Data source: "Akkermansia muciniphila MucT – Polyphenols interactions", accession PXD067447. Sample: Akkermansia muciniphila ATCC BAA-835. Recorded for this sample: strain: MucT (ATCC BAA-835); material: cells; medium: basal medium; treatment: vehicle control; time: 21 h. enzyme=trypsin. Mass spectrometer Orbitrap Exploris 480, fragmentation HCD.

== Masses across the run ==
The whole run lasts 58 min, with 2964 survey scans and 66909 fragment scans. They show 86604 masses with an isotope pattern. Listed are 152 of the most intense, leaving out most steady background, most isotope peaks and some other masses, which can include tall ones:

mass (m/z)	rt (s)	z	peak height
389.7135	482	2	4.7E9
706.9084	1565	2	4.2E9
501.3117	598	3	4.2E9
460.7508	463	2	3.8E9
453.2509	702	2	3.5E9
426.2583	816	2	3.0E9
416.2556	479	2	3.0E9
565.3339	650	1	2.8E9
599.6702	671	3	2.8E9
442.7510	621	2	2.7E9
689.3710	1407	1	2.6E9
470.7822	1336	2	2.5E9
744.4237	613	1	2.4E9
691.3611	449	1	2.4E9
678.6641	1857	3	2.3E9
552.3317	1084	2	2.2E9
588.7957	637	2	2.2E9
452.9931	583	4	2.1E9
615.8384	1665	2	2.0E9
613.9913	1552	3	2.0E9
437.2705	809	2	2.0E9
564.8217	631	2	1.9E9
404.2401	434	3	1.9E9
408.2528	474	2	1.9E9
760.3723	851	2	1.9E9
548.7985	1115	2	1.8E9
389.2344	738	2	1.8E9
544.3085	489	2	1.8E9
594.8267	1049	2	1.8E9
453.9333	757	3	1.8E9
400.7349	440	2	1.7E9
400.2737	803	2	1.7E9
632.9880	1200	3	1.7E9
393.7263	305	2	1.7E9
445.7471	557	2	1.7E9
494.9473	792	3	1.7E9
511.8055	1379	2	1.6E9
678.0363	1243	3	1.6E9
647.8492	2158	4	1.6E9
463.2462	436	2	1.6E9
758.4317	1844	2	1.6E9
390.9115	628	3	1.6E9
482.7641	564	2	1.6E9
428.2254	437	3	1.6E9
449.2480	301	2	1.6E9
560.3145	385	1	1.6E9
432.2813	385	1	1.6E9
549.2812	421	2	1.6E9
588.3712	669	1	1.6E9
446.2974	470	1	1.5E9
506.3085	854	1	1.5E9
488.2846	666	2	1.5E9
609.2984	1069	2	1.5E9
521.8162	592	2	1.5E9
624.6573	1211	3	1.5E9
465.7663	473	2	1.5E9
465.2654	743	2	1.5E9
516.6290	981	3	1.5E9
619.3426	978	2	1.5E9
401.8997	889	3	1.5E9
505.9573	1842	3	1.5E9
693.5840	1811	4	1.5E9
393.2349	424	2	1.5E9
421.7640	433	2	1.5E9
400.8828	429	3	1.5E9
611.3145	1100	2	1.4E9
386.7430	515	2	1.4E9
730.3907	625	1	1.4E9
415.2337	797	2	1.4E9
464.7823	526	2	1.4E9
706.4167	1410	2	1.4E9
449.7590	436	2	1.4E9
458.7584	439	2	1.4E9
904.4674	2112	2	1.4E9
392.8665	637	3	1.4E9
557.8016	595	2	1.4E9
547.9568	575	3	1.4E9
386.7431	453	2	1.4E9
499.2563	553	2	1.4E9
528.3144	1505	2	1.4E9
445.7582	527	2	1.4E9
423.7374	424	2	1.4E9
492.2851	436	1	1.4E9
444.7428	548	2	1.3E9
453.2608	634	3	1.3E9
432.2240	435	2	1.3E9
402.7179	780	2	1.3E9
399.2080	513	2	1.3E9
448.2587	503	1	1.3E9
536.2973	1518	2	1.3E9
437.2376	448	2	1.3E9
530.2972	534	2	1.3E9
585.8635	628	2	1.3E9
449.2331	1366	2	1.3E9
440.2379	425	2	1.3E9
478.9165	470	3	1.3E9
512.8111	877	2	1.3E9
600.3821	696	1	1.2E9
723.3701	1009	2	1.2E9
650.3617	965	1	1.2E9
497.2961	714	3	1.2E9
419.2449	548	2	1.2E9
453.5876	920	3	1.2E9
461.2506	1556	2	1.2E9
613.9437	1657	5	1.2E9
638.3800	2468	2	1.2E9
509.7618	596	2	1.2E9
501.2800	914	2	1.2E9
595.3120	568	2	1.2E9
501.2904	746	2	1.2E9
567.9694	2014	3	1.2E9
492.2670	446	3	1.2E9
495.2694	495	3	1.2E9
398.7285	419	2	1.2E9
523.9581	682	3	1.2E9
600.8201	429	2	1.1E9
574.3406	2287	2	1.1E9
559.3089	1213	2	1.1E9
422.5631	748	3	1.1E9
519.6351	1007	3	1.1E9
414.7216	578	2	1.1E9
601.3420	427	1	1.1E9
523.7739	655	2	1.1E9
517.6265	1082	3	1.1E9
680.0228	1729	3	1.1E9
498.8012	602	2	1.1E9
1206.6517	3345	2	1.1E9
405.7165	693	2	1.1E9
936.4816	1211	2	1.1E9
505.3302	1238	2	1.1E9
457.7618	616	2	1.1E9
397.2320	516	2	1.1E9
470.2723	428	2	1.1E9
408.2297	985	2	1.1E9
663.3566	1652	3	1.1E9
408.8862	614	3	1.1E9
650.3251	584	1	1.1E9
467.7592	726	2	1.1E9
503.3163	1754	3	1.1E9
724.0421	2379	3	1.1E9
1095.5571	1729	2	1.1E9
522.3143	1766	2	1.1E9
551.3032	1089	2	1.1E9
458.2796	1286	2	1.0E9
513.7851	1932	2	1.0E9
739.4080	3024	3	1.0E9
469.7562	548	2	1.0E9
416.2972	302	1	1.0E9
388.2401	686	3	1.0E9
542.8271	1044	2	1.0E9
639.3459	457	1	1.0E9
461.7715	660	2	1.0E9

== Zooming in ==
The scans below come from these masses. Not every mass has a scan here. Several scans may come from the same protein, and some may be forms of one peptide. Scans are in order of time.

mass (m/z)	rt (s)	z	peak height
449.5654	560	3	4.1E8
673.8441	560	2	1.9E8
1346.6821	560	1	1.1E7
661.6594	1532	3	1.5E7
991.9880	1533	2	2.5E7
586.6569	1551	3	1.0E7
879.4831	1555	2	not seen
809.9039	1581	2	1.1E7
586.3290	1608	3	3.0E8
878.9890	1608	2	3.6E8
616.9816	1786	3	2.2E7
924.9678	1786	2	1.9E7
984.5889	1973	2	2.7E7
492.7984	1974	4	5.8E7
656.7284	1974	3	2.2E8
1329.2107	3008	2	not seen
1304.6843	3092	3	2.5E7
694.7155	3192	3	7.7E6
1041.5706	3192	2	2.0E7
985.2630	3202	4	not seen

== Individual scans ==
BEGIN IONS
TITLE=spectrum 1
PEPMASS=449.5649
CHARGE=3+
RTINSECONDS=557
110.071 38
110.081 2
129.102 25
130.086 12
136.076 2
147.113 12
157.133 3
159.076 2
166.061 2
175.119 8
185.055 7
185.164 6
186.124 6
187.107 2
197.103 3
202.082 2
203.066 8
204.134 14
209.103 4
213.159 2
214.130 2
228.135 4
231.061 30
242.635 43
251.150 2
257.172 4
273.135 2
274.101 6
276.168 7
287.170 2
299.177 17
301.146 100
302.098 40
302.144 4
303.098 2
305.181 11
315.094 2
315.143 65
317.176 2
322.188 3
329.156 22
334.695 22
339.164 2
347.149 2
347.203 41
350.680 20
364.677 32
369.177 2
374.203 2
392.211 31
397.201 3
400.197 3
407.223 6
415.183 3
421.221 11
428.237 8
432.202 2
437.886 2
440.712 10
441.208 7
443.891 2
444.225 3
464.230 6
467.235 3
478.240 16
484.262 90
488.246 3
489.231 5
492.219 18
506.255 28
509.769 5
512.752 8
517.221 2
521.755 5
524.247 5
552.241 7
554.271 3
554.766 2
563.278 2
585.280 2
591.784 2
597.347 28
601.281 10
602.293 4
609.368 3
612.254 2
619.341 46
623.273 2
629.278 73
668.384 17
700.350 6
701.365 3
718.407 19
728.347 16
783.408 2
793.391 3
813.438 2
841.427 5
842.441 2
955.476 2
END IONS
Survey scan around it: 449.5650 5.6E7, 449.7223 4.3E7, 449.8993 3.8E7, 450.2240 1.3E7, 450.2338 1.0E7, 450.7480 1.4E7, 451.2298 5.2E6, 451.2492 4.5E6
Peaks accounted for: y1 at 147.113, y2 at 204.134, y3 at 305.181, y4 at 392.211, y5 at 506.255, y6 at 619.341, y7 at 718.407, y8 2+ at 428.237, y9 2+ at 509.769, b2 at 214.130, b3 at 329.156, b4 at 492.219, b5 at 629.278, b5 2+ at 315.143, b6 at 728.347, b6 2+ at 364.677, b7 at 841.427, b7 2+ at 421.221, b8 at 955.476, b8 2+ at 478.240, b9 2+ at 521.755, y1-H2O at 129.102, y1-NH3 at 130.086, y2-H2O at 186.124, y2-NH3 at 187.107, y3-H2O at 287.170, y4-H2O at 374.203, y5-H2O at 488.246, y5-NH3 at 489.231, b2-NH3 at 197.103, b5-NH3 at 612.254, b9-H2O 2+ at 512.752, b10-H2O 2+ at 563.278, b11-H2O 2+ at 591.784, a5 at 601.281, a6 at 700.350, a7 at 813.438, parent-NH3 3+ at 443.891, internal TG at 159.076, internal VI-CO at 185.164, internal NS at 202.082, internal VI at 213.159, internal IN at 228.135, internal YHV at 400.197, immonium H at 110.071, immonium Y at 136.076, parent-NH3 3+ isotope at 444.225
Match: GRDYHVINSTGK, confident
Source protein: Sulfatase (Amuc_0121, B2ULS2)

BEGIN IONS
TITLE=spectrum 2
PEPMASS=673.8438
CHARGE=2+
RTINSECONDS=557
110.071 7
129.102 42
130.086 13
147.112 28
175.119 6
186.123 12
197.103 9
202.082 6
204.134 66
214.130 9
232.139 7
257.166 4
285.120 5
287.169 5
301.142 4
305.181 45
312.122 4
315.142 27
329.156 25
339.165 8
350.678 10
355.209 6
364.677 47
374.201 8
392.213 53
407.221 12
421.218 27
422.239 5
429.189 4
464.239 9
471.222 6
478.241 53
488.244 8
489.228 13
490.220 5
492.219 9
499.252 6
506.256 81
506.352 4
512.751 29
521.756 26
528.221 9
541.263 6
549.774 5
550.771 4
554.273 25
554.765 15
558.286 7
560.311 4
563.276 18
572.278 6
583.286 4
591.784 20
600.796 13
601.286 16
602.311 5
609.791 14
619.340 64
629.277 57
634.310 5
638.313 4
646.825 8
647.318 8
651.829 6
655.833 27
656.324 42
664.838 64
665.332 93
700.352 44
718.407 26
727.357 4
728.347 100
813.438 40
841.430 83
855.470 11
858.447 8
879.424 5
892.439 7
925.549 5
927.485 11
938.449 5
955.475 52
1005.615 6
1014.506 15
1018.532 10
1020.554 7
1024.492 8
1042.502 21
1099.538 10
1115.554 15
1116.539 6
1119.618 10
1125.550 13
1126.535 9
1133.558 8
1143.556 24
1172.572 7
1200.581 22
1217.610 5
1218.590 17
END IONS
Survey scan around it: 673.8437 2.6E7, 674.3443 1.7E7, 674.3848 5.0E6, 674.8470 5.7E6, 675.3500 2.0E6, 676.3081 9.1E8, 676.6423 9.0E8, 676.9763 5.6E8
Same neutral mass as scan 1, at another charge and at about the same time. The peaks in common include that scan's b9 2+, y1, y2, y3, y4, y5, y6 and y7.
Peaks accounted for: y1 at 147.112, y2 at 204.134, y3 at 305.181, y4 at 392.213, y5 at 506.256, y6 at 619.340, y7 at 718.407, y8 at 855.470, y9 at 1018.532, y10 at 1133.558, b2 at 214.130, b3 at 329.156, b4 at 492.219, b5 at 629.277, b6 at 728.347, b6 2+ at 364.677, b7 at 841.430, b7 2+ at 421.218, b8 at 955.475, b8 2+ at 478.241, b9 at 1042.502, b9 2+ at 521.756, b10 at 1143.556, b10 2+ at 572.278, b11 at 1200.581, b11 2+ at 600.796, y1-H2O at 129.102, y1-NH3 at 130.086, y2-H2O at 186.123, y3-H2O at 287.169, y4-H2O at 374.201, y5-H2O at 488.244, y5-NH3 at 489.228, y6-NH3 at 602.311, y10-H2O at 1115.554, y10-NH3 at 1116.539, b2-NH3 at 197.103, b8-NH3 at 938.449, b9-H2O at 1024.492, b9-H2O 2+ at 512.751, b10-H2O at 1125.550, b10-NH3 at 1126.535, b10-H2O 2+ at 563.276, b11-H2O 2+ at 591.784, a5 at 601.286, a6 at 700.352, a7 at 813.438, a9 at 1014.506, a11 at 1172.572, parent-H2O 2+ at 664.838, parent-NH3 2+ at 665.332, internal NS at 202.082, immonium H at 110.071
Match: GRDYHVINSTGK, confident
Source protein: Sulfatase (Amuc_0121, B2ULS2)

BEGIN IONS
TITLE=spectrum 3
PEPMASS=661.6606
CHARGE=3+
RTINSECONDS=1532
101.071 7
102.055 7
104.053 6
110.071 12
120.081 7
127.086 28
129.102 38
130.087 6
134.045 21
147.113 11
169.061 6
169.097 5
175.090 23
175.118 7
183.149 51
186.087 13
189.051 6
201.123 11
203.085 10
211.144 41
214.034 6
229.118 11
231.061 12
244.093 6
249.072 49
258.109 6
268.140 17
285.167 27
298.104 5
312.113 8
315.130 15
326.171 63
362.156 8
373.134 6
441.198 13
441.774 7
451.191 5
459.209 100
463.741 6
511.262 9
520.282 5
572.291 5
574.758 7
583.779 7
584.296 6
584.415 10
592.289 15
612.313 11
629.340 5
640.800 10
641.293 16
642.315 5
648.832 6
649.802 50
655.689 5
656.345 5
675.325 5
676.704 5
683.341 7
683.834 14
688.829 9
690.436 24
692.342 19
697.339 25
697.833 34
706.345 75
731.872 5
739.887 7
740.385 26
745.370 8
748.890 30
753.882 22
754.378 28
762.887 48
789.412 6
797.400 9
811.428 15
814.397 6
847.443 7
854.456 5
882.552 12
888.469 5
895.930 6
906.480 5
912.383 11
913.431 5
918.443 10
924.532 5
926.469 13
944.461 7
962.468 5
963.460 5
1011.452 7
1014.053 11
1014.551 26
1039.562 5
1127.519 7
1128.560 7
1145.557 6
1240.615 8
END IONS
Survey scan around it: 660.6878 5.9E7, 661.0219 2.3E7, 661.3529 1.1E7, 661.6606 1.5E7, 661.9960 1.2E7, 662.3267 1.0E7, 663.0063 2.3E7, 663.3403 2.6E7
Peaks accounted for: y1 at 134.045, y2 at 249.072, y3 at 362.156, y4 at 459.209, y5 at 572.291, b2 at 285.167, b4 at 511.262, b5 at 612.313, b8 at 926.469, b8 2+ at 463.741, b10 2+ at 592.289, b11 2+ at 649.802, b12 2+ at 706.345, b13 2+ at 762.887, y2-H2O at 231.061, y4-H2O at 441.198, b2-NH3 at 268.140, b10-NH3 2+ at 583.779, b11-H2O 2+ at 640.800, b11-NH3 2+ at 641.293, b12-H2O 2+ at 697.339, b12-NH3 2+ at 697.833, b13-H2O 2+ at 753.882, b13-NH3 2+ at 754.378, a1 at 101.071, internal LP-CO at 183.149, internal DL-CO at 201.123, internal LP at 211.144, internal DL at 229.118, internal DQ at 244.093, internal QE at 258.109, internal ADQ at 315.130, internal PLD at 326.171, internal DQE at 373.134, immonium E at 102.055
Match: QRPETKADQEDLLPLDD, confident
Source protein: Sulfatase (Amuc_0121, B2ULS2)

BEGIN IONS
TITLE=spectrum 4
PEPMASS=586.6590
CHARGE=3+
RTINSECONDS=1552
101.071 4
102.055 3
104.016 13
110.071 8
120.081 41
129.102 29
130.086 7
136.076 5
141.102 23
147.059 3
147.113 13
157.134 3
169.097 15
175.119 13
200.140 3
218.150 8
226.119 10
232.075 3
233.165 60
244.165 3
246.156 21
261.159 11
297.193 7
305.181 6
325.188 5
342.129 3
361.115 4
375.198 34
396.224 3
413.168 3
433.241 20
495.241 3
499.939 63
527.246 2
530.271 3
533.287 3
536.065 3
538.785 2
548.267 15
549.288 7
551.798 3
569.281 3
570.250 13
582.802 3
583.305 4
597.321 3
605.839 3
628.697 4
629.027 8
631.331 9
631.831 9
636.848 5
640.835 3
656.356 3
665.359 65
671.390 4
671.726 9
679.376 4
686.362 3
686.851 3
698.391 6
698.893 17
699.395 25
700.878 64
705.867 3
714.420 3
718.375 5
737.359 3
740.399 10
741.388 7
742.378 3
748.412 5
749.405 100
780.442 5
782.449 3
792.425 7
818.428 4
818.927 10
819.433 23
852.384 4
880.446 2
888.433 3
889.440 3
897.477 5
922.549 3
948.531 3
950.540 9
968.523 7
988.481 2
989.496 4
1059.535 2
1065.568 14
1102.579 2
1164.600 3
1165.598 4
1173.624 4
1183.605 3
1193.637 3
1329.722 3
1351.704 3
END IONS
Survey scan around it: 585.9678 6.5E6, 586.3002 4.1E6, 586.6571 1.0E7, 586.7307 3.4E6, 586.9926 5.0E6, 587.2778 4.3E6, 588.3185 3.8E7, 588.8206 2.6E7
Peaks accounted for: y1 at 147.113, y2 at 218.150, y3 at 305.181, y5 at 433.241, y6 at 548.267, y8 at 718.375, y10 at 989.496, y11 at 1102.579, y11 2+ at 551.798, y12 at 1173.624, y13 2+ at 636.848, y14 at 1329.722, y14 2+ at 665.359, y15 2+ at 700.878, y16 2+ at 749.405, y16 3+ at 499.939, b2 at 261.159, y1-H2O at 129.102, y1-NH3 at 130.086, y2-H2O at 200.140, y14-H2O 2+ at 656.356, y16-H2O 2+ at 740.399, a2 at 233.165, internal PA-CO at 141.102, internal PA at 169.097, internal PAG at 226.119, internal PAGV at 325.188, internal PAGVA at 396.224, immonium F at 120.081
Match: FIPAGVAIRDGIN[+0.9840]GASAK, confident
Source protein: Sulfatase (Amuc_0121, B2ULS2)

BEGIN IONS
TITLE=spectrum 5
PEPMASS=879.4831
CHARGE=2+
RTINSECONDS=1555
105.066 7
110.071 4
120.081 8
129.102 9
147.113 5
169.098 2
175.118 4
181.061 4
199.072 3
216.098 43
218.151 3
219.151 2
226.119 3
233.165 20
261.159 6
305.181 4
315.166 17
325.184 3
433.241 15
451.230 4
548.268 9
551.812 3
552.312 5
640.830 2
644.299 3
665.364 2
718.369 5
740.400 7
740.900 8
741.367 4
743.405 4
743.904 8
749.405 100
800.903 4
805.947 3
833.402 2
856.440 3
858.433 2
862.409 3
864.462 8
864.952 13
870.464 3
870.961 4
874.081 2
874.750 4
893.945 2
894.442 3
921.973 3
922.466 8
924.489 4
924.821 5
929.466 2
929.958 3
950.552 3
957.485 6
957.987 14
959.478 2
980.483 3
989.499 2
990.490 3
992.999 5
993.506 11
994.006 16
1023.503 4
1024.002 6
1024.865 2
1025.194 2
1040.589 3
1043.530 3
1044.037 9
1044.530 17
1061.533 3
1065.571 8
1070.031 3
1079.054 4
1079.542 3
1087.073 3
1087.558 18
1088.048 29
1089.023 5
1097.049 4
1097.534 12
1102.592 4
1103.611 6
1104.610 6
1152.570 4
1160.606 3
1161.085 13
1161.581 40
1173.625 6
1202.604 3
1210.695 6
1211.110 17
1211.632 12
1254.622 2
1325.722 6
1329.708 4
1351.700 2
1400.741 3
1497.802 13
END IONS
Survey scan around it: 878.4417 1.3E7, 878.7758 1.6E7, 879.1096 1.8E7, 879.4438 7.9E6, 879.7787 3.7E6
Same neutral mass as scan 4, at another charge and at about the same time. The peaks in common include scan 4's y6, y8, y10, y11, y12, y14, y14 2+ and y16 2+.
Peaks accounted for: y1 at 147.113, y2 at 218.151, y3 at 305.181, y5 at 433.241, y6 at 548.268, y8 at 718.369, y9 at 833.402, y10 at 989.499, y11 at 1102.592, y12 at 1173.625, y14 at 1329.708, y14 2+ at 665.364, y15 at 1400.741, y16 at 1497.802, y16 2+ at 749.405, y17 2+ at 805.947, b2 at 261.159, b10 at 1040.589, b12 at 1210.695, b13 at 1325.722, y1-H2O at 129.102, y16-H2O 2+ at 740.400, y16-NH3 2+ at 740.900, a2 at 233.165, parent-H2O 2+ at 870.464, parent-NH3 2+ at 870.961, internal GAS at 216.098, internal PAG at 226.119, internal PAGV at 325.184, immonium F at 120.081
Match: FIPAGVAIRDGIN[+0.9840]GASAK, confident
Source protein: Sulfatase (Amuc_0121, B2ULS2)

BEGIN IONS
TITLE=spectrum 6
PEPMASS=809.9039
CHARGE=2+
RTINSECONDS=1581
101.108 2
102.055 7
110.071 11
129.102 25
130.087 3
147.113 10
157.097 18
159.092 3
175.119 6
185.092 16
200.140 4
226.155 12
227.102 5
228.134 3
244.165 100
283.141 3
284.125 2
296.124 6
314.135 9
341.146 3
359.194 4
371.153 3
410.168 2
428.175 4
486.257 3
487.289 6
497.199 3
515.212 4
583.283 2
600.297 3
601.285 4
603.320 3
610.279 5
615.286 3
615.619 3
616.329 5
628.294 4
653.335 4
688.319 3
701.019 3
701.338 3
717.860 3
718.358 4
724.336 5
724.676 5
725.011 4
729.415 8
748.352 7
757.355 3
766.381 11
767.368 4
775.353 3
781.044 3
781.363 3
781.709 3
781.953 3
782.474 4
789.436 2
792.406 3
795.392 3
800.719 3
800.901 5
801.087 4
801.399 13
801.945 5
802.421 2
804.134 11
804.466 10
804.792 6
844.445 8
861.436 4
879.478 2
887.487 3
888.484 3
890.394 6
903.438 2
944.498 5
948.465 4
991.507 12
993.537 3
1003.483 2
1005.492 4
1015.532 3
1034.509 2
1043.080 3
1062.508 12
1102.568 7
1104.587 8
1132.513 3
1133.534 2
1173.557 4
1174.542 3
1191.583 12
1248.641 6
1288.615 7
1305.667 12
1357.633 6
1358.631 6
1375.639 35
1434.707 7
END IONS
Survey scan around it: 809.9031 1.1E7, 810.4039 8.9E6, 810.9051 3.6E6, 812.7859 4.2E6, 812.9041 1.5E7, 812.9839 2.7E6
Peaks accounted for: y1 at 147.113, y2 at 244.165, y3 at 359.194, y4 at 487.289, y5 at 616.329, y6 at 729.415, y7 at 844.445, y8 at 991.507, y9 at 1104.587, y11 at 1248.641, y12 at 1305.667, y12 2+ at 653.335, y13 at 1434.707, y13 2+ at 717.860, y14 2+ at 766.381, b2 at 185.092, b3 at 314.135, b4 at 371.153, b5 at 428.175, b6 at 515.212, b7 at 628.294, b8 at 775.353, b9 at 890.394, b10 at 1003.483, b11 at 1132.513, b13 at 1375.639, b13 2+ at 688.319, y1-H2O at 129.102, y1-NH3 at 130.087, y2-H2O at 226.155, b3-H2O at 296.124, b5-H2O at 410.168, b6-H2O at 497.199, b7-H2O at 610.279, b8-H2O at 757.355, b13-H2O at 1357.633, b13-NH3 at 1358.631, a2 at 157.097, a7 at 600.297, parent-H2O 2+ at 800.901, parent-NH3 2+ at 801.399, internal PE at 227.102, internal PEG at 284.125, internal PEGG at 341.146, internal DLEK at 486.257, immonium K at 101.108, immonium E at 102.055, y13 2+ isotope at 718.358
Match: SPEGGSLFDLEKDPK, confident
Source protein: Sulfatase (Amuc_0121, B2ULS2)

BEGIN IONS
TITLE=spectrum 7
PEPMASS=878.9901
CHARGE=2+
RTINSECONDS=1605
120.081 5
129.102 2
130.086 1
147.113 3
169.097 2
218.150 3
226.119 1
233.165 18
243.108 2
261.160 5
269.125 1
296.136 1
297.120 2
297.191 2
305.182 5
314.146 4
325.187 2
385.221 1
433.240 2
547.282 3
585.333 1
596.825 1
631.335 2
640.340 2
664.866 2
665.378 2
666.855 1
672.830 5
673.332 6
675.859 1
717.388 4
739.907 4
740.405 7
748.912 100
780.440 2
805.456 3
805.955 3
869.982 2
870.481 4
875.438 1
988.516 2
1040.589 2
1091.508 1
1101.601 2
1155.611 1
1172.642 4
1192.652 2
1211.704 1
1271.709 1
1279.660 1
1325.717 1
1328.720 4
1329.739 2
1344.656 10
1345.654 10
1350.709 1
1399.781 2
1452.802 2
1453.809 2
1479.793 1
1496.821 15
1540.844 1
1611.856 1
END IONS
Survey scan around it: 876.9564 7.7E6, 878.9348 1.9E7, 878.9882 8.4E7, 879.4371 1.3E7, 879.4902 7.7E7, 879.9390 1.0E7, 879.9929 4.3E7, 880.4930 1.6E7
Against scan 5, the neutral mass is about 0.99 Da lighter. Recurring here: scan 5's b2, b10, y1, y2, y3 and y5. Shifted by that mass: scan 5's y6 to 547.282, y8 to 717.388, y10 to 988.516, y11 to 1101.601, y12 to 1172.642.
Peaks accounted for: y1 at 147.113, y2 at 218.150, y3 at 305.182, y5 at 433.240, y6 at 547.282, y8 at 717.388, y10 at 988.516, y11 at 1101.601, y12 at 1172.642, y13 at 1271.709, y14 at 1328.720, y14 2+ at 664.866, y15 at 1399.781, y16 at 1496.821, y16 2+ at 748.912, y17 2+ at 805.456, b2 at 261.160, b6 at 585.333, b10 at 1040.589, b15 at 1452.802, y1-H2O at 129.102, y1-NH3 at 130.086, y12-NH3 at 1155.611, y16-NH3 at 1479.793, y16-H2O 2+ at 739.907, y16-NH3 2+ at 740.405, a2 at 233.165, parent-H2O 2+ at 869.982, parent-NH3 2+ at 870.481, internal PA at 169.097, internal PAG at 226.119, internal PAGV at 325.187, internal IRD at 385.221, immonium F at 120.081, y17 2+ isotope at 805.955, b15 isotope at 1453.809
Match: FIPAGVAIRDGINGASAK, confident
Source protein: Sulfatase (Amuc_0121, B2ULS2)
Another precursor seems to contribute: ANGAVPGVTDFSHTLDR, charge 2, m/z 878.93; its peaks: b3 at 243.108, b4 at 314.146, y7 at 875.438, y9 at 1091.508, y12 at 1344.656

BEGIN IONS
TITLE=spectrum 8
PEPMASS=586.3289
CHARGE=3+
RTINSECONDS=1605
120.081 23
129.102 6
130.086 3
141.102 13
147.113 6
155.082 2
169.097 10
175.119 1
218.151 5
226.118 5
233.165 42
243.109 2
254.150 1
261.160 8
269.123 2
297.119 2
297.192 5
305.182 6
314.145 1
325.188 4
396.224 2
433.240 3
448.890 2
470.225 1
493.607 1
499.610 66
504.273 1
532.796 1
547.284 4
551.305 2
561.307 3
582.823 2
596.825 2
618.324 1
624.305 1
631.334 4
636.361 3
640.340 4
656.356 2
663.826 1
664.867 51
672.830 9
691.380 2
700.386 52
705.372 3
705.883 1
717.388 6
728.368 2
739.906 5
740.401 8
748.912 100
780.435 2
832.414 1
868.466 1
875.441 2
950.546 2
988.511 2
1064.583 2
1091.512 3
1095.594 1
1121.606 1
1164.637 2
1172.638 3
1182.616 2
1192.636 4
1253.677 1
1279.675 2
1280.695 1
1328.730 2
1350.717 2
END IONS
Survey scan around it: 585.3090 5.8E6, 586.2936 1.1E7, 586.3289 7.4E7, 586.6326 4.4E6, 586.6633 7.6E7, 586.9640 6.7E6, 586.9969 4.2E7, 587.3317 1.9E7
Same neutral mass as scan 7, in a different charge state and at about the same time. The peaks in common include scan 7's y5, y6, y8, y10, y12, y14, y14 2+ and y16 2+.
Peaks accounted for: y1 at 147.113, y2 at 218.151, y3 at 305.182, y5 at 433.240, y6 at 547.284, y8 at 717.388, y9 at 832.414, y10 at 988.511, y11 2+ at 551.305, y12 at 1172.638, y13 2+ at 636.361, y14 at 1328.730, y14 2+ at 664.867, y15 2+ at 700.386, y16 2+ at 748.912, y16 3+ at 499.610, b2 at 261.160, b14 2+ at 691.380, y1-H2O at 129.102, y1-NH3 at 130.086, y14-NH3 2+ at 656.356, y16-H2O 2+ at 739.906, y16-NH3 2+ at 740.401, a2 at 233.165, internal PA-CO at 141.102, internal PA at 169.097, internal PAG at 226.118, internal PAGV at 325.188, internal PAGVA at 396.224, immonium F at 120.081
Match: FIPAGVAIRDGINGASAK, confident
Source protein: Sulfatase (Amuc_0121, B2ULS2)
Another precursor seems to contribute: ANGAVPGVTDFSHTLDR, charge 3, m/z 586.29; its peaks: y1 at 175.119, b3 at 243.109, b4 at 314.145, y6 at 728.368, y7 at 875.441, y9 at 1091.512

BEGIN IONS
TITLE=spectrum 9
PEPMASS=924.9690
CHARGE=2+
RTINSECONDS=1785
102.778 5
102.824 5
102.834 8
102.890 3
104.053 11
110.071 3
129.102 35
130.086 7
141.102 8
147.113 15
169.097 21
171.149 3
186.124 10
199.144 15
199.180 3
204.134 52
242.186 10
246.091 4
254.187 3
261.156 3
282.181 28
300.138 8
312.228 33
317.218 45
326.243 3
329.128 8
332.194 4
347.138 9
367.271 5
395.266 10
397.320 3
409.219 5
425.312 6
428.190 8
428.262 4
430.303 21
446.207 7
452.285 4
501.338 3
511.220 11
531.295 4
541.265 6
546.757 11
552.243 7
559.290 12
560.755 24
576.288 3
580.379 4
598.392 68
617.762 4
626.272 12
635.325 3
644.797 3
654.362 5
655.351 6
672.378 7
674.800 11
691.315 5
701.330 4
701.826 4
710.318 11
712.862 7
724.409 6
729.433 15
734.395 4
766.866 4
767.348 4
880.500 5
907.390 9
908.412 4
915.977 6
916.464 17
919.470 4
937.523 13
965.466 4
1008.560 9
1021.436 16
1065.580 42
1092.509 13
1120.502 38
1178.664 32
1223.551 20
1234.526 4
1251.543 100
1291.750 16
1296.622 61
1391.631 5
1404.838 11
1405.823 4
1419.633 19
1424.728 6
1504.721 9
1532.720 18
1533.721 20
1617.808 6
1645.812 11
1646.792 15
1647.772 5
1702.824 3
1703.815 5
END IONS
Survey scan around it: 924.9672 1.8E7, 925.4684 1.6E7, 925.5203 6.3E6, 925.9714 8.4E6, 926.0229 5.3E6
Peaks accounted for: y1 at 147.113, y2 at 204.134, y3 at 317.218, y4 at 430.303, y5 at 501.338, y6 at 598.392, y7 at 729.433, b5 at 576.288, b6 at 691.315, b8 at 907.390, b9 at 1021.436, b9 2+ at 511.220, b10 at 1120.502, b10 2+ at 560.755, b11 at 1251.543, b11 2+ at 626.272, b12 2+ at 674.800, b13 at 1419.633, b13 2+ at 710.318, b14 at 1532.720, b14 2+ at 766.866, b15 at 1645.812, b16 at 1702.824, y1-H2O at 129.102, y1-NH3 at 130.086, y2-H2O at 186.124, b10-NH3 2+ at 552.243, b11-NH3 at 1234.526, b11-NH3 2+ at 617.762, a10 at 1092.509, a11 at 1223.551, a13 at 1391.631, a14 at 1504.721, a15 at 1617.808, internal PA-CO at 141.102, internal PA at 169.097, internal PAL at 282.181, internal MPA at 300.138, internal PALL at 395.266, internal PALLG at 452.285, immonium M at 104.053, b14 isotope at 1533.721, b16 isotope at 1703.815
Match: ANSFRDSENVMPALLGK, confident
Source protein: Sulfatase (Amuc_0121, B2ULS2)
Another precursor seems to contribute: MNTVLIIGAGGVGHVVANK, charge 2, m/z 925.52; its peaks: b2 at 246.091, y2 at 261.156, y3 at 332.194, b3 at 347.138, b4 at 446.207, b5 at 559.290, b6 at 672.378, y7 at 724.409, y9 at 880.500, y10 at 937.523, y11 at 1008.560, y12 at 1065.580, y13 at 1178.664, y14 at 1291.750, y15 at 1404.838

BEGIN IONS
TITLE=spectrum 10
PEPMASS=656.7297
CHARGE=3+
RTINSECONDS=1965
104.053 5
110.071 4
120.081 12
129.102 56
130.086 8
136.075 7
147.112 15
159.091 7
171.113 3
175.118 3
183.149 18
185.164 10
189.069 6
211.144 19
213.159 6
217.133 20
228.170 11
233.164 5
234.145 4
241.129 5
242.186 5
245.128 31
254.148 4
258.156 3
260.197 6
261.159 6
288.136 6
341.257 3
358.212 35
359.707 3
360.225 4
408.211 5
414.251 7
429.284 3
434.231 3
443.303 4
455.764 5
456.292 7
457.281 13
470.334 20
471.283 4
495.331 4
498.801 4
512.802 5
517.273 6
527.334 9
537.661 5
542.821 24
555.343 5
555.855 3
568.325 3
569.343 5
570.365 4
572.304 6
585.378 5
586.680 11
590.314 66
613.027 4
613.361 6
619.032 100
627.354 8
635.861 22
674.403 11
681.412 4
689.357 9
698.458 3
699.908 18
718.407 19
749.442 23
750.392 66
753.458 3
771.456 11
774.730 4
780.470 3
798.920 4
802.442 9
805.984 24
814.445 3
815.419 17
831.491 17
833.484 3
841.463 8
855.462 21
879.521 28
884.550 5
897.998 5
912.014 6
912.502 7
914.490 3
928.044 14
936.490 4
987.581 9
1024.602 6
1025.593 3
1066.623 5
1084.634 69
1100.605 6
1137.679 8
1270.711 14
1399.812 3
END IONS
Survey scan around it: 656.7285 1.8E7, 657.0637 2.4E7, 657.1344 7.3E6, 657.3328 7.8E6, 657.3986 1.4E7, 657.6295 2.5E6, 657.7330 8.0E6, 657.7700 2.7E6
Peaks accounted for: y1 at 147.112, y2 at 234.145, y6 at 590.314, y7 at 718.407, y7 2+ at 359.707, y8 at 831.491, y10 at 987.581, y11 at 1084.634, y11 2+ at 542.821, y12 at 1270.711, y12 2+ at 635.861, y13 2+ at 699.908, y14 2+ at 749.442, y15 2+ at 805.984, y15 3+ at 537.661, y16 2+ at 879.521, y16 3+ at 586.680, y17 2+ at 928.044, y17 3+ at 619.032, b2 at 211.144, b3 at 358.212, b5 at 570.365, b6 at 698.458, b10 at 1137.679, b10 2+ at 569.343, y1-H2O at 129.102, y1-NH3 at 130.086, y6-H2O at 572.304, y11-H2O at 1066.623, a2 at 183.149, internal PF-CO at 217.133, internal VK at 228.170, internal FI-CO at 233.164, internal IK at 242.186, internal PF at 245.128, internal PGV at 254.148, internal FI at 261.159, internal IVK at 341.257, internal FIV at 360.225, internal VKW at 414.251, internal PFIV at 457.281, internal PGVIK at 495.331, internal IVKW at 527.334, internal PFIVK at 585.378, internal PFIVKW at 771.456, immonium F at 120.081, immonium W at 159.091
Match: IPFIVKWPGVIKPGTTSK, confident
Source protein: Sulfatase (Amuc_0121, B2ULS2)
Another precursor seems to contribute: LVANLLTAAGVDR, charge 2, m/z 656.88; its peaks: y1 at 175.118, b2 at 213.159, y5 at 517.273, y7 at 689.357, y8 at 802.442, y11 at 1100.605

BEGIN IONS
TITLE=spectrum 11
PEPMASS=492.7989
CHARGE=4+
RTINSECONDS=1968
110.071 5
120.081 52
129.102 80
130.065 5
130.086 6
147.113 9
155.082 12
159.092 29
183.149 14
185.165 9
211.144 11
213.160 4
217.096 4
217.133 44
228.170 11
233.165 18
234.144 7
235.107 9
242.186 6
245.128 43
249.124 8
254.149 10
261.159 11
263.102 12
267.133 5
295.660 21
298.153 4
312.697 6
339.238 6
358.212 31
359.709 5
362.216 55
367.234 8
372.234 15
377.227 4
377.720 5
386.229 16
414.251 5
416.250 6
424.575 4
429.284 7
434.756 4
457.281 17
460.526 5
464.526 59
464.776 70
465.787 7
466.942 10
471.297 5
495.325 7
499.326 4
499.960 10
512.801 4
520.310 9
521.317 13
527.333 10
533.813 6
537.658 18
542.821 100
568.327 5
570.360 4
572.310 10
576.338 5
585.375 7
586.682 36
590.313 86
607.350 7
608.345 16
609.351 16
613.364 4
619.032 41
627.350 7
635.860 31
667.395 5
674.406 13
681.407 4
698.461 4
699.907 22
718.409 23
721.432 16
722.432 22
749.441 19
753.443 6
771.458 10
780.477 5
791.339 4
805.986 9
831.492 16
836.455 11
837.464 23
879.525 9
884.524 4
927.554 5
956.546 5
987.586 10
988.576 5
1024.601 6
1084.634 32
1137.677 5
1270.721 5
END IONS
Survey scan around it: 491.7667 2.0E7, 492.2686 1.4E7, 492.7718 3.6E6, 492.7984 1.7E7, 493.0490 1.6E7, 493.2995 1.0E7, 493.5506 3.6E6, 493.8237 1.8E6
Same neutral mass as scan 10, at another charge and at about the same time. The peaks in common include scan 10's y12 2+, y13 2+, y14 2+, y15 2+, y15 3+, y16 2+, y16 3+ and y17 3+.
Peaks accounted for: y1 at 147.113, y2 at 234.144, y6 at 590.313, y6 2+ at 295.660, y7 at 718.409, y7 2+ at 359.709, y8 at 831.492, y8 2+ at 416.250, y9 2+ at 465.787, y10 at 987.586, y11 at 1084.634, y11 2+ at 542.821, y11 3+ at 362.216, y12 at 1270.721, y12 2+ at 635.860, y13 2+ at 699.907, y13 3+ at 466.942, y14 2+ at 749.441, y14 3+ at 499.960, y15 2+ at 805.986, y15 3+ at 537.658, y16 2+ at 879.525, y16 3+ at 586.682, y17 3+ at 619.032, y17 4+ at 464.526, b2 at 211.144, b3 at 358.212, b4 at 471.297, b5 at 570.360, b6 at 698.461, b10 at 1137.677, y1-H2O at 129.102, y1-NH3 at 130.086, y3-H2O 2+ at 159.092, y6-H2O at 572.310, y11-H2O 2+ at 533.813, y12-NH3 2+ at 627.350, a2 at 183.149, internal PG at 155.082, internal IV-CO at 185.165, internal IV at 213.160, internal PF-CO at 217.133, internal VK at 228.170, internal FI-CO at 233.165, internal IK at 242.186, internal PF at 245.128, internal PGV at 254.149, internal FI at 261.159, internal IKP at 339.238, internal PGVI at 367.234, internal VKW at 414.251, internal PFIV at 457.281, internal PGVIK at 495.325, internal IVKW at 527.333, internal PFIVK at 585.375, internal PFIVKW at 771.458, immonium F at 120.081, y17 4+ isotope at 464.776
Match: IPFIVKWPGVIKPGTTSK, confident
Source protein: Sulfatase (Amuc_0121, B2ULS2)

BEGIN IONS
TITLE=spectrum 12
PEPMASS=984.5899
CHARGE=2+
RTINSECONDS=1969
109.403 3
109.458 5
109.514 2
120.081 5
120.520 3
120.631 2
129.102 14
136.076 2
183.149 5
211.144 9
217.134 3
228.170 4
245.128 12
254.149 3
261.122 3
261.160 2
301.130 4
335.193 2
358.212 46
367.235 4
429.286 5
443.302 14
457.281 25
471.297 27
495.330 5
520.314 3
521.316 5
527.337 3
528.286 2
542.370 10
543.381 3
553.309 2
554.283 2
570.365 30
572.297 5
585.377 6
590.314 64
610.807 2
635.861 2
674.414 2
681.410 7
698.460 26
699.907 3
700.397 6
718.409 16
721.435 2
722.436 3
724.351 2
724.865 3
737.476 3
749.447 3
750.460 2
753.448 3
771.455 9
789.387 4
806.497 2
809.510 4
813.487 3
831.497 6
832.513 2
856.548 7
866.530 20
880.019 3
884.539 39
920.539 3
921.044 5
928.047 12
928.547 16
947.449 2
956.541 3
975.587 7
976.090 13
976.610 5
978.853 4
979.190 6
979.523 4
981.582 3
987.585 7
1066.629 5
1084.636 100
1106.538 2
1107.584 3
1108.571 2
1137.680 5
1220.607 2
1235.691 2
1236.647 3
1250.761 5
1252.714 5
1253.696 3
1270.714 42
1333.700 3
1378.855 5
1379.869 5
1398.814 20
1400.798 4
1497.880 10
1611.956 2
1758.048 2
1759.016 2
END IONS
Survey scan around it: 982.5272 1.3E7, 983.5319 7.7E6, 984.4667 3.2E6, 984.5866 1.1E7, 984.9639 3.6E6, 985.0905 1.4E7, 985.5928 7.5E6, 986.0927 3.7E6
The same neutral mass as scan 11, in a different charge state and at about the same time. Shared peaks include that scan's y7, y8, y10, y11, y12, y12 2+, y13 2+ and y14 2+.
Peaks accounted for: y3 at 335.193, y6 at 590.314, y7 at 718.409, y8 at 831.497, y10 at 987.585, y11 at 1084.636, y12 at 1270.714, y12 2+ at 635.861, y13 at 1398.814, y13 2+ at 699.907, y14 at 1497.880, y14 2+ at 749.447, y17 2+ at 928.047, b2 at 211.144, b3 at 358.212, b4 at 471.297, b5 at 570.365, b6 at 698.460, b7 at 884.539, b10 at 1137.680, b11 at 1250.761, b12 at 1378.855, y1-H2O at 129.102, y7-H2O at 700.397, y8-H2O at 813.487, y11-H2O at 1066.629, y12-H2O at 1252.714, y12-NH3 at 1253.696, b7-H2O at 866.530, a2 at 183.149, a4 at 443.302, a5 at 542.370, a7 at 856.548, parent-H2O 2+ at 975.587, internal PF-CO at 217.134, internal VK at 228.170, internal PF at 245.128, internal PGV at 254.149, internal FI at 261.160, internal PGVI at 367.235, internal PFIV at 457.281, internal PGVIK at 495.330, internal IVKW at 527.337, internal PFIVK at 585.377, internal PFIVKW at 771.455, immonium F at 120.081, y17 2+ isotope at 928.547, parent-H2O 2+ isotope at 976.090, b12 isotope at 1379.869
Match: IPFIVKWPGVIKPGTTSK, confident
Source protein: Sulfatase (Amuc_0121, B2ULS2)

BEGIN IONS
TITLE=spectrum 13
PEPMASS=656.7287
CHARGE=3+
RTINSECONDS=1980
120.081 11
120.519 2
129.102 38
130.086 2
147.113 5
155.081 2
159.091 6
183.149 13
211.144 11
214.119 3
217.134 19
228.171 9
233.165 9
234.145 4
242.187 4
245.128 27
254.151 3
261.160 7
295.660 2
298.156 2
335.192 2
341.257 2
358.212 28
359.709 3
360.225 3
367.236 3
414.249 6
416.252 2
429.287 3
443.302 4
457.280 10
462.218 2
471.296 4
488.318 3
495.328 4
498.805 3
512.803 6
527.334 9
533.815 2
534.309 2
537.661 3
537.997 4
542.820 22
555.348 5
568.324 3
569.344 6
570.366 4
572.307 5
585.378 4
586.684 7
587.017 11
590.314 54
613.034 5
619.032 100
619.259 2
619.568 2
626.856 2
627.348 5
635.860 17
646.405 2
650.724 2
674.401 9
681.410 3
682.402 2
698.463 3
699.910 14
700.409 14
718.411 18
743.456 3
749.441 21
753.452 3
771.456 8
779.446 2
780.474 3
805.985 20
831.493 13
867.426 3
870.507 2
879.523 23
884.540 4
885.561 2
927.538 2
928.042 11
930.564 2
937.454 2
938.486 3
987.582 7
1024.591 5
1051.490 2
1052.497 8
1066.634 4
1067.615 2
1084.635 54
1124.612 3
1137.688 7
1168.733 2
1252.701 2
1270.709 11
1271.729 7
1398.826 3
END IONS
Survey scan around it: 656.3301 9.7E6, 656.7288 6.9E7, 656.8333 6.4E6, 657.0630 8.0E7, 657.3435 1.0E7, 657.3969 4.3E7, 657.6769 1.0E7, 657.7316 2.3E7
The same neutral mass as scan 12, in a different charge state and at about the same time. The peaks in common include that scan's y10, y11, y12, y12 2+, y13, y13 2+, y14 2+ and y17 2+.
Peaks accounted for: y1 at 147.113, y2 at 234.145, y3 at 335.192, y6 at 590.314, y6 2+ at 295.660, y7 at 718.411, y7 2+ at 359.709, y8 at 831.493, y8 2+ at 416.252, y9 at 930.564, y10 at 987.582, y11 at 1084.635, y11 2+ at 542.820, y12 at 1270.709, y12 2+ at 635.860, y13 at 1398.826, y13 2+ at 699.910, y14 2+ at 749.441, y15 2+ at 805.985, y15 3+ at 537.661, y16 2+ at 879.523, y16 3+ at 586.684, y17 2+ at 928.042, y17 3+ at 619.032, b2 at 211.144, b3 at 358.212, b4 at 471.296, b5 at 570.366, b6 at 698.463, b7 at 884.540, b10 at 1137.688, b10 2+ at 569.344, y1-H2O at 129.102, y1-NH3 at 130.086, y6-H2O at 572.307, y11-H2O at 1066.634, y11-NH3 at 1067.615, y11-H2O 2+ at 533.815, y11-NH3 2+ at 534.309, y12-H2O at 1252.701, y12-H2O 2+ at 626.856, y12-NH3 2+ at 627.348, y16-H2O 2+ at 870.507, a2 at 183.149, a4 at 443.302, parent-H2O 3+ at 650.724, internal PG at 155.081, internal PF-CO at 217.134, internal VK at 228.171, internal FI-CO at 233.165, internal IK at 242.187, internal PF at 245.128, internal PGV at 254.151, internal FI at 261.160, internal IVK at 341.257, internal FIV at 360.225, internal PGVI at 367.236, internal VKW at 414.249, internal PFIV at 457.280, internal PGVIK at 495.328, internal IVKW at 527.334, internal PFIVK at 585.378, internal PFIVKW at 771.456, immonium F at 120.081, immonium W at 159.091, y15 3+ isotope at 537.997, y16 3+ isotope at 587.017, y13 2+ isotope at 700.409
Match: IPFIVKWPGVIKPGTTSK, confident
Source protein: Sulfatase (Amuc_0121, B2ULS2)

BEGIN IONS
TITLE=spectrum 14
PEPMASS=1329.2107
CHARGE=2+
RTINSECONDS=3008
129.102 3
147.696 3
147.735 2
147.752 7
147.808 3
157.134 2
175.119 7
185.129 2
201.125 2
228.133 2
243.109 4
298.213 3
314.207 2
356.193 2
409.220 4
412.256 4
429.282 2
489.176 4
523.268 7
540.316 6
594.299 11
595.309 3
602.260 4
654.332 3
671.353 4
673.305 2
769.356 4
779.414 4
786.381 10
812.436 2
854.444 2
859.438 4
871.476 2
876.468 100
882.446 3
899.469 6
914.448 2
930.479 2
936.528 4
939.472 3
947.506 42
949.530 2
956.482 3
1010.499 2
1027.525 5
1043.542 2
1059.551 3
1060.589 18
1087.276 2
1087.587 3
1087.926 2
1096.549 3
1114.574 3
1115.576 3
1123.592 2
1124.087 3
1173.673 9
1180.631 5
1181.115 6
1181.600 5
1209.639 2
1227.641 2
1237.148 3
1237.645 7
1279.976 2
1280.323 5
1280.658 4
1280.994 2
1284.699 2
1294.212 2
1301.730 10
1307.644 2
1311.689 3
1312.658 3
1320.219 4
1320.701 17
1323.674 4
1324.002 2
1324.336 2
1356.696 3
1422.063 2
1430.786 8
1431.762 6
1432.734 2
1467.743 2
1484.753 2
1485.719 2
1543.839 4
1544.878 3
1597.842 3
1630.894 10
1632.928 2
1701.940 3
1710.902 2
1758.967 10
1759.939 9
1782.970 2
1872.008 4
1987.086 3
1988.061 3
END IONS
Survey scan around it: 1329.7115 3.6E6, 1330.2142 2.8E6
Peaks accounted for: y1 at 175.119, y3 at 409.220, y4 at 523.268, y5 at 594.299, y7 at 779.414, y8 at 876.468, y9 at 947.506, y10 at 1060.589, y11 at 1173.673, y12 at 1301.730, y13 at 1430.786, y14 at 1543.839, y15 at 1630.894, y16 at 1701.940, y17 at 1758.967, y18 at 1872.008, y18 2+ at 936.528, y19 at 1987.086, y20 2+ at 1059.551, y21 2+ at 1123.592, y23 2+ at 1237.148, b2 at 185.129, b3 at 298.213, b4 at 412.256, b5 at 540.316, b6 at 671.353, b7 at 786.381, b8 at 899.469, b9 at 956.482, b10 at 1027.525, b11 at 1114.574, b12 at 1227.641, b13 at 1356.696, b14 at 1484.753, b15 at 1597.842, b16 at 1710.902, y8-NH3 at 859.438, y9-NH3 at 930.479, y12-NH3 at 1284.699, y17-NH3 2+ at 871.476, b6-NH3 at 654.332, b7-NH3 at 769.356, b8-NH3 at 882.446, b9-NH3 at 939.472, b10-NH3 at 1010.499, b11-H2O at 1096.549, b12-H2O at 1209.639, b14-NH3 at 1467.743, a2 at 157.134, parent-H2O 2+ at 1320.219, parent-NH3 2+ at 1320.701, internal SL at 201.125, internal LN at 228.133, internal NQ at 243.109, internal LNQ at 356.193, internal NQMD at 489.176, b11 isotope at 1115.576, y21 2+ isotope at 1124.087, y23 2+ isotope at 1237.645
Match: ALLNQMDLGASLEQLLAPGKANSFR, confident
Source protein: Sulfatase (Amuc_0121, B2ULS2)

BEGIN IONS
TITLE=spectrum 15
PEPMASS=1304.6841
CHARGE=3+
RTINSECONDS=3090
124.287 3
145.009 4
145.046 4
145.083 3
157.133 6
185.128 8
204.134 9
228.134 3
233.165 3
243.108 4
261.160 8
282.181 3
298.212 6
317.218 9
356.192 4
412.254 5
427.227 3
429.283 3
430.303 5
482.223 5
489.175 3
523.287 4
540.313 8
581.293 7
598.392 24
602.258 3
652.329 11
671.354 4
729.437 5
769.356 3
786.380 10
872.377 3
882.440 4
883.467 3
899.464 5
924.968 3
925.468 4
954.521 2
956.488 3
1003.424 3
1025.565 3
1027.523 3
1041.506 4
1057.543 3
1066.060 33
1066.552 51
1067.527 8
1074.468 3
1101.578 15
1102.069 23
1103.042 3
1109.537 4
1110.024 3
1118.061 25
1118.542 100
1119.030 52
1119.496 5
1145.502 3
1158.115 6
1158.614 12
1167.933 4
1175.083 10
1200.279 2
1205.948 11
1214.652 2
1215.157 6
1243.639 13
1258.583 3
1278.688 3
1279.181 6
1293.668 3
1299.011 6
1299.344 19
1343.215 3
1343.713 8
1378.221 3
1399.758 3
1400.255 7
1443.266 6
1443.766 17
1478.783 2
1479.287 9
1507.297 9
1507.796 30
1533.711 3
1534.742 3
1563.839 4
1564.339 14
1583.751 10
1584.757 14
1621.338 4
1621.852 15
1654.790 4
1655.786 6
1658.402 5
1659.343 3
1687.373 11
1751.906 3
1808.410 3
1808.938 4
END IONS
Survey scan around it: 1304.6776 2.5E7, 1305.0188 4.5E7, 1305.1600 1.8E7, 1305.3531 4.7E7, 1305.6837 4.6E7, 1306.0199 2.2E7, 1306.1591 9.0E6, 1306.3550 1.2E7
Relative to scan 14, this peptide measures about 1254.62 Da heavier. The peaks in common include scan 14's b3, b4, b5, b6, b7, b8, b9 and b10. Shifted by that mass, divided by the ion's charge: that scan's y18 2+ to 1563.839 (y30 2+ here).
Peaks accounted for: y2 at 204.134, y3 at 317.218, y4 at 430.303, y6 at 598.392, y7 at 729.437, y11 at 1158.614, y17 2+ at 924.968, y20 2+ at 1066.060, y21 2+ at 1101.578, y22 2+ at 1158.115, y23 2+ at 1214.652, y24 2+ at 1278.688, y25 2+ at 1343.215, y26 2+ at 1399.758, y27 2+ at 1443.266, y28 2+ at 1478.783, y29 2+ at 1507.297, y30 2+ at 1563.839, y31 2+ at 1621.338, b2 at 185.128, b3 at 298.212, b4 at 412.254, b5 at 540.313, b6 at 671.354, b7 at 786.380, b8 at 899.464, b9 at 956.488, b10 at 1027.523, y20-NH3 2+ at 1057.543, b5-NH3 at 523.287, b7-NH3 at 769.356, b8-NH3 at 882.440, a2 at 157.133, parent-NH3 3+ at 1299.011, internal LAP at 282.181, internal LNQ at 356.192, internal NQMD at 489.175, y17 2+ isotope at 925.468, y23 2+ isotope at 1215.157, y24 2+ isotope at 1279.181, parent-NH3 3+ isotope at 1299.344, y25 2+ isotope at 1343.713, y26 2+ isotope at 1400.255, y27 2+ isotope at 1443.766, y29 2+ isotope at 1507.796
Match: ALLNQMDLGASLEQLLAPGKANSFRDSENVMPALLGK, confident
Source protein: Sulfatase (Amuc_0121, B2ULS2)
Another precursor seems to contribute: LFIPGPTEVAPEVLAAMSGPMMGHR, charge 2, m/z 1304.66; its peaks: b2 at 261.160, y9 at 1003.424, b10 at 1025.565, y10 at 1074.468, y11 at 1145.502, y12 at 1258.583, y15 at 1583.751, y16 at 1654.790

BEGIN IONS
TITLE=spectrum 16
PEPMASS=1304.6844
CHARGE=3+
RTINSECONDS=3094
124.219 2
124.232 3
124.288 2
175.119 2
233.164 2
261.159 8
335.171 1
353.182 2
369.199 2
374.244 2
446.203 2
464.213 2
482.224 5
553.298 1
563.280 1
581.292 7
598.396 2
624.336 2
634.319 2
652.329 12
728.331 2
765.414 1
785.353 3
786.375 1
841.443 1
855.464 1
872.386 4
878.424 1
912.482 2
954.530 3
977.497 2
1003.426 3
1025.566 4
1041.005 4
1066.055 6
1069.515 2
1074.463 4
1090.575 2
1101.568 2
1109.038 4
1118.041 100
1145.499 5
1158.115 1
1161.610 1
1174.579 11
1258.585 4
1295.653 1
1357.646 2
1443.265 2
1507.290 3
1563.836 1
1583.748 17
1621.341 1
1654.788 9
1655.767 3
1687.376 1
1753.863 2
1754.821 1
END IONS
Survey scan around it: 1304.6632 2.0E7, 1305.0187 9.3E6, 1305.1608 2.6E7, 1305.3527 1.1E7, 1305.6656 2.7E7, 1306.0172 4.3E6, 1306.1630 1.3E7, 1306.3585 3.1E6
The same precursor as scan 15 and at about the same time. Recurring here: scan 15's y6, y20 2+, y21 2+, y22 2+, y27 2+, y29 2+, y30 2+ and y31 2+.
Peaks accounted for: y6 at 598.396, y20 2+ at 1066.055, y21 2+ at 1101.568, y22 2+ at 1158.115, y27 2+ at 1443.265, y29 2+ at 1507.290, y30 2+ at 1563.836, y31 2+ at 1621.341, b7 at 786.375
Match: ALLNQMDLGASLEQLLAPGKANSFRDSENVMPALLGK, tentative
Source protein: Sulfatase (Amuc_0121, B2ULS2), if the peptide is right
Another precursor seems to contribute: LFIPGPTEVAPEVLAAMSGPMMGHR, charge 2, m/z 1304.66; its peaks: y1 at 175.119, b2 at 261.159, y3 at 369.199, b3 at 374.244, y6 at 728.331, y7 at 785.353, b8 at 855.464, y8 at 872.386, b9 at 954.530, y9 at 1003.426, b10 at 1025.566, y10 at 1074.463, y11 at 1145.499, y12 at 1258.585, y13 at 1357.646, y15 at 1583.748, y16 at 1654.788, y17 at 1753.863

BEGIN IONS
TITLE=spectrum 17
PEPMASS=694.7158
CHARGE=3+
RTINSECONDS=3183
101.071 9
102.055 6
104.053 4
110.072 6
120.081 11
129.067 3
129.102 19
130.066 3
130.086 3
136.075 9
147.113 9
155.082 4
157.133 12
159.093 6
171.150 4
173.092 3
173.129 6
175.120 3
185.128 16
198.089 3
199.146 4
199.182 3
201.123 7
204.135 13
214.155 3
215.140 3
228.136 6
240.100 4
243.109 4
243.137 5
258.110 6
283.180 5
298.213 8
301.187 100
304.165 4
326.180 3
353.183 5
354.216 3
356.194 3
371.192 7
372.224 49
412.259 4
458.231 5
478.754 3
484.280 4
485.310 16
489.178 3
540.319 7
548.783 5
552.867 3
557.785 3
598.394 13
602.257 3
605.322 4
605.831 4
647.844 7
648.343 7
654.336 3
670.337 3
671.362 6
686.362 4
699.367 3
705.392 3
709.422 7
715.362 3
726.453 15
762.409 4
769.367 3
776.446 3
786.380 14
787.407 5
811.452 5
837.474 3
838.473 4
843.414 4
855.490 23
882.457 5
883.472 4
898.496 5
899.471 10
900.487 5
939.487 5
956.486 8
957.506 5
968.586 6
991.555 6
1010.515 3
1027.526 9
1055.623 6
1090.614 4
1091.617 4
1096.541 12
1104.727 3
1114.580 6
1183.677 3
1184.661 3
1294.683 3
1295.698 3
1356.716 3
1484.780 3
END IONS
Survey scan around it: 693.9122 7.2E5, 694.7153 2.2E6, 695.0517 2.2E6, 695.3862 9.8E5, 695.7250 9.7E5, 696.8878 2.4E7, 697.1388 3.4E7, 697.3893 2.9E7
Relative to scan 14, this peptide measures about 575.28 Da lighter. The peaks in common include that scan's b3, b4, b5, b6, b7, b8, b9 and b10. Moved by the same mass: scan 14's y7 to 204.135 (y2 here), y8 to 301.187 (y3 here), y9 to 372.224 (y4 here), y10 to 485.310 (y5 here), y11 to 598.394 (y6 here).
Peaks accounted for: y1 at 147.113, y2 at 204.135, y3 at 301.187, y4 at 372.224, y5 at 485.310, y6 at 598.394, y7 at 726.453, y8 at 855.490, y9 at 968.586, y10 at 1055.623, y12 at 1183.677, b2 at 185.128, b3 at 298.213, b4 at 412.259, b5 at 540.319, b6 at 671.362, b7 at 786.380, b8 at 899.471, b9 at 956.486, b10 at 1027.526, y1-H2O at 129.102, y1-NH3 at 130.086, y4-H2O at 354.216, y7-NH3 at 709.422, y8-H2O at 837.474, y8-NH3 at 838.473, b6-NH3 at 654.336, b7-NH3 at 769.367, b10-NH3 at 1010.515, b11-H2O at 1096.541, a2 at 157.133, internal GA at 129.067, internal PG at 155.082, internal SL-CO at 173.129, internal SL at 201.123, internal LE-CO at 215.140, internal LN at 228.136, internal EQ-H2O at 240.100, internal NQ at 243.109, internal LE at 243.137, internal EQ at 258.110, internal LEQ-H2O at 353.183, internal LNQ at 356.194, internal LEQ at 371.192, internal LEQL at 484.280, internal NQMD at 489.178, immonium Q at 101.071, immonium E at 102.055, immonium M at 104.053
Match: ALLNQMDLGASLEQLLAPGK, confident
Source protein: Sulfatase (Amuc_0121, B2ULS2)

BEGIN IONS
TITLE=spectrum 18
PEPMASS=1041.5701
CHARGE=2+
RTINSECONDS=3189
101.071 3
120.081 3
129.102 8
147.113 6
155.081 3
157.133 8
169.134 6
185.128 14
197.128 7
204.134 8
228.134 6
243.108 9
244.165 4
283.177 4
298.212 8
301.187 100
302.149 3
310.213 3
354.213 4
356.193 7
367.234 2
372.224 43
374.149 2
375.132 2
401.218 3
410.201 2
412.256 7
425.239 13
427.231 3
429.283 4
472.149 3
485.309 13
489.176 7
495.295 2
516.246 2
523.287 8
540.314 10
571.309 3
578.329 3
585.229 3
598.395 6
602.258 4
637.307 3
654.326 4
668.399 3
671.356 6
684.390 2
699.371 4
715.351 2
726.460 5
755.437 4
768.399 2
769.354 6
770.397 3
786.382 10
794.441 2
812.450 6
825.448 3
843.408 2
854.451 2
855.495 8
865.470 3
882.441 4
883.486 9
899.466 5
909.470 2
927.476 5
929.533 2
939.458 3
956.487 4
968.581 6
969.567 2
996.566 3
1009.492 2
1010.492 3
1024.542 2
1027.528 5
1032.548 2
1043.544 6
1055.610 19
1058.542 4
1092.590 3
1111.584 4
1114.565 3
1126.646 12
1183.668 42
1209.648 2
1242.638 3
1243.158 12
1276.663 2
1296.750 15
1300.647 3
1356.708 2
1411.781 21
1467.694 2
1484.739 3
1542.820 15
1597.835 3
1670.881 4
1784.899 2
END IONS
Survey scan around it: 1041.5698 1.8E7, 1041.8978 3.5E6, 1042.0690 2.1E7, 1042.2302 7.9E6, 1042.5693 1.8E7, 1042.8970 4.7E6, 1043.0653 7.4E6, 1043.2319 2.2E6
The same neutral mass as scan 17, in a different charge state and at about the same time. The peaks in common include that scan's y3, y4, y5, y6, y8, y9, y10 and y12.
Peaks accounted for: y1 at 147.113, y2 at 204.134, y3 at 301.187, y4 at 372.224, y5 at 485.309, y6 at 598.395, y8 at 855.495, y9 at 968.581, y10 at 1055.610, y11 at 1126.646, y12 at 1183.668, y13 at 1296.750, y14 at 1411.781, y15 at 1542.820, y16 at 1670.881, b2 at 185.128, b3 at 298.212, b4 at 412.256, b5 at 540.314, b6 at 671.356, b7 at 786.382, b8 at 899.466, b9 at 956.487, b10 at 1027.528, b11 at 1114.565, b14 at 1484.739, b15 at 1597.835, y1-H2O at 129.102, y3-H2O at 283.177, y4-H2O at 354.213, b5-NH3 at 523.287, b6-NH3 at 654.326, b7-NH3 at 769.354, b8-NH3 at 882.441, b9-NH3 at 939.458, b10-NH3 at 1010.492, a2 at 157.133, internal PG at 155.081, internal LN at 228.134, internal NQ at 243.108, internal LNQ at 356.193, internal NQM at 374.149, internal QMD at 375.132, internal NQMD at 489.176, immonium Q at 101.071
Match: ALLNQMDLGASLEQLLAPGK, confident
Source protein: Sulfatase (Amuc_0121, B2ULS2)

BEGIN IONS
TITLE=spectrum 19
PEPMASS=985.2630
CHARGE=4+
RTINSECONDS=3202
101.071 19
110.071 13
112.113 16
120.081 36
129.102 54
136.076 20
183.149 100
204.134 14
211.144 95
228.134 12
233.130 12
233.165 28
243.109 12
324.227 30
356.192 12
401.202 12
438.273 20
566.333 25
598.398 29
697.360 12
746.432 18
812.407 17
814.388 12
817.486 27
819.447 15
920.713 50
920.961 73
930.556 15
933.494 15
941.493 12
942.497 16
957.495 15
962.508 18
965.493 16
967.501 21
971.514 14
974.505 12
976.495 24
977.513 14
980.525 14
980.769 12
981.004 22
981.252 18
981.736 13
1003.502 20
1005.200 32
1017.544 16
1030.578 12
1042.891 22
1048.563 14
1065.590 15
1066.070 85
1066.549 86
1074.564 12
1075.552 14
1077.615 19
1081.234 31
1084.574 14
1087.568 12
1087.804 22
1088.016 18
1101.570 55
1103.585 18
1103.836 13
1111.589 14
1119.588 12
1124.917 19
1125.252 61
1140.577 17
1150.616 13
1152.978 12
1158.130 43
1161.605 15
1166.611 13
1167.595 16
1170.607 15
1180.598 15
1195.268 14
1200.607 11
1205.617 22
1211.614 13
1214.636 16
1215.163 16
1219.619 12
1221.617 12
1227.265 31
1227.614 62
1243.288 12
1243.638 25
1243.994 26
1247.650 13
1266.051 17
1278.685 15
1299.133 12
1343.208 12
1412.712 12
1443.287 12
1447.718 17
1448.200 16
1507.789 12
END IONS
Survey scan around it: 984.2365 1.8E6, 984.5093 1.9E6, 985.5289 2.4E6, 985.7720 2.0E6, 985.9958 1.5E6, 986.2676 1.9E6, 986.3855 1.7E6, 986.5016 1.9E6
Relative to scan 15, this peptide measures about 25.99 Da heavier. Recurring here: scan 15's y6, y20 2+, y21 2+, y22 2+, y23 2+, y24 2+, y25 2+ and y27 2+. Shifted by that mass: that scan's b6 to 697.360.
Peaks accounted for: y2 at 204.134, y6 at 598.398, y19 2+ at 1017.544, y20 2+ at 1066.070, y21 2+ at 1101.570, y22 2+ at 1158.130, y23 2+ at 1214.636, y24 2+ at 1278.685, y25 2+ at 1343.208, y26 3+ at 933.494, y27 2+ at 1443.287, y27 3+ at 962.508, y29 3+ at 1005.200, y30 3+ at 1042.891, y31 3+ at 1081.234, y32 3+ at 1124.917, y33 3+ at 1167.595, y34 3+ at 1205.617, y35 3+ at 1243.288, b2 at 211.144, b3 at 324.227, b4 at 438.273, b5 at 566.333, b6 at 697.360, b7 at 812.407, b11 at 1140.577, y1-H2O at 129.102, y13-NH3 at 1412.712, b9-NH3 at 965.493, a2 at 183.149, parent-H2O 4+ at 980.769, parent-NH3 4+ at 981.004, internal LNQ at 356.192, internal ASLE at 401.202, immonium Q at 101.071, immonium F at 120.081, parent-NH3 4+ isotope at 981.252, y32 3+ isotope at 1125.252
Match: [+26.0157]-ALLNQMDLGASLEQLLAPGKANSFRDSENVMPALLGK, fairly confident
Source protein: Sulfatase (Amuc_0121, B2ULS2)

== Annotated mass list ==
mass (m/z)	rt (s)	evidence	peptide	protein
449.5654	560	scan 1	GRDYHVINSTGK	Sulfatase (B2ULS2)
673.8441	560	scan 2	GRDYHVINSTGK	Sulfatase (B2ULS2)
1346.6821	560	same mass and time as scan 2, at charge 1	GRDYHVINSTGK	Sulfatase (B2ULS2)
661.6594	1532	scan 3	QRPETKADQEDLLPLDD	Sulfatase (B2ULS2)
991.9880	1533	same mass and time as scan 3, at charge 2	QRPETKADQEDLLPLDD	Sulfatase (B2ULS2)
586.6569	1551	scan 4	FIPAGVAIRDGIN[+0.9840]GASAK	Sulfatase (B2ULS2)
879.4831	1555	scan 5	FIPAGVAIRDGIN[+0.9840]GASAK	Sulfatase (B2ULS2)
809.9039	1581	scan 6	SPEGGSLFDLEKDPK	Sulfatase (B2ULS2)
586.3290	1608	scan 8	FIPAGVAIRDGINGASAK	Sulfatase (B2ULS2)
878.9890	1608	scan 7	FIPAGVAIRDGINGASAK	Sulfatase (B2ULS2)
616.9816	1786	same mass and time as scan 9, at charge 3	ANSFRDSENVMPALLGK	Sulfatase (B2ULS2)
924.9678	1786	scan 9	ANSFRDSENVMPALLGK	Sulfatase (B2ULS2)
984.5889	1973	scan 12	IPFIVKWPGVIKPGTTSK	Sulfatase (B2ULS2)
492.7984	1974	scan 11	IPFIVKWPGVIKPGTTSK	Sulfatase (B2ULS2)
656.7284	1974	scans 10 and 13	IPFIVKWPGVIKPGTTSK	Sulfatase (B2ULS2)
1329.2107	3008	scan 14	ALLNQMDLGASLEQLLAPGKANSFR	Sulfatase (B2ULS2)
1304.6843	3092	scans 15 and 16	ALLNQMDLGASLEQLLAPGKANSFRDSENVMPALLGK	Sulfatase (B2ULS2)
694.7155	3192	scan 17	ALLNQMDLGASLEQLLAPGK	Sulfatase (B2ULS2)
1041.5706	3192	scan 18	ALLNQMDLGASLEQLLAPGK	Sulfatase (B2ULS2)
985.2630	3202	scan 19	[+26.0157]-ALLNQMDLGASLEQLLAPGKANSFRDSENVMPALLGK	Sulfatase (B2ULS2)

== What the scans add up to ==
- Scans 1, 2, 3, 4, 5, 6, 7, 8, 9, 10, 11, 12, 13, 14, 15, 17, 18 and 19: 9 peptides of Sulfatase (Amuc_0121, B2ULS2). These scans cover residues 370-424, 428-439, 450-467, 471-485 and 510-526 of its 526 residues. Scan 16 may belong here too.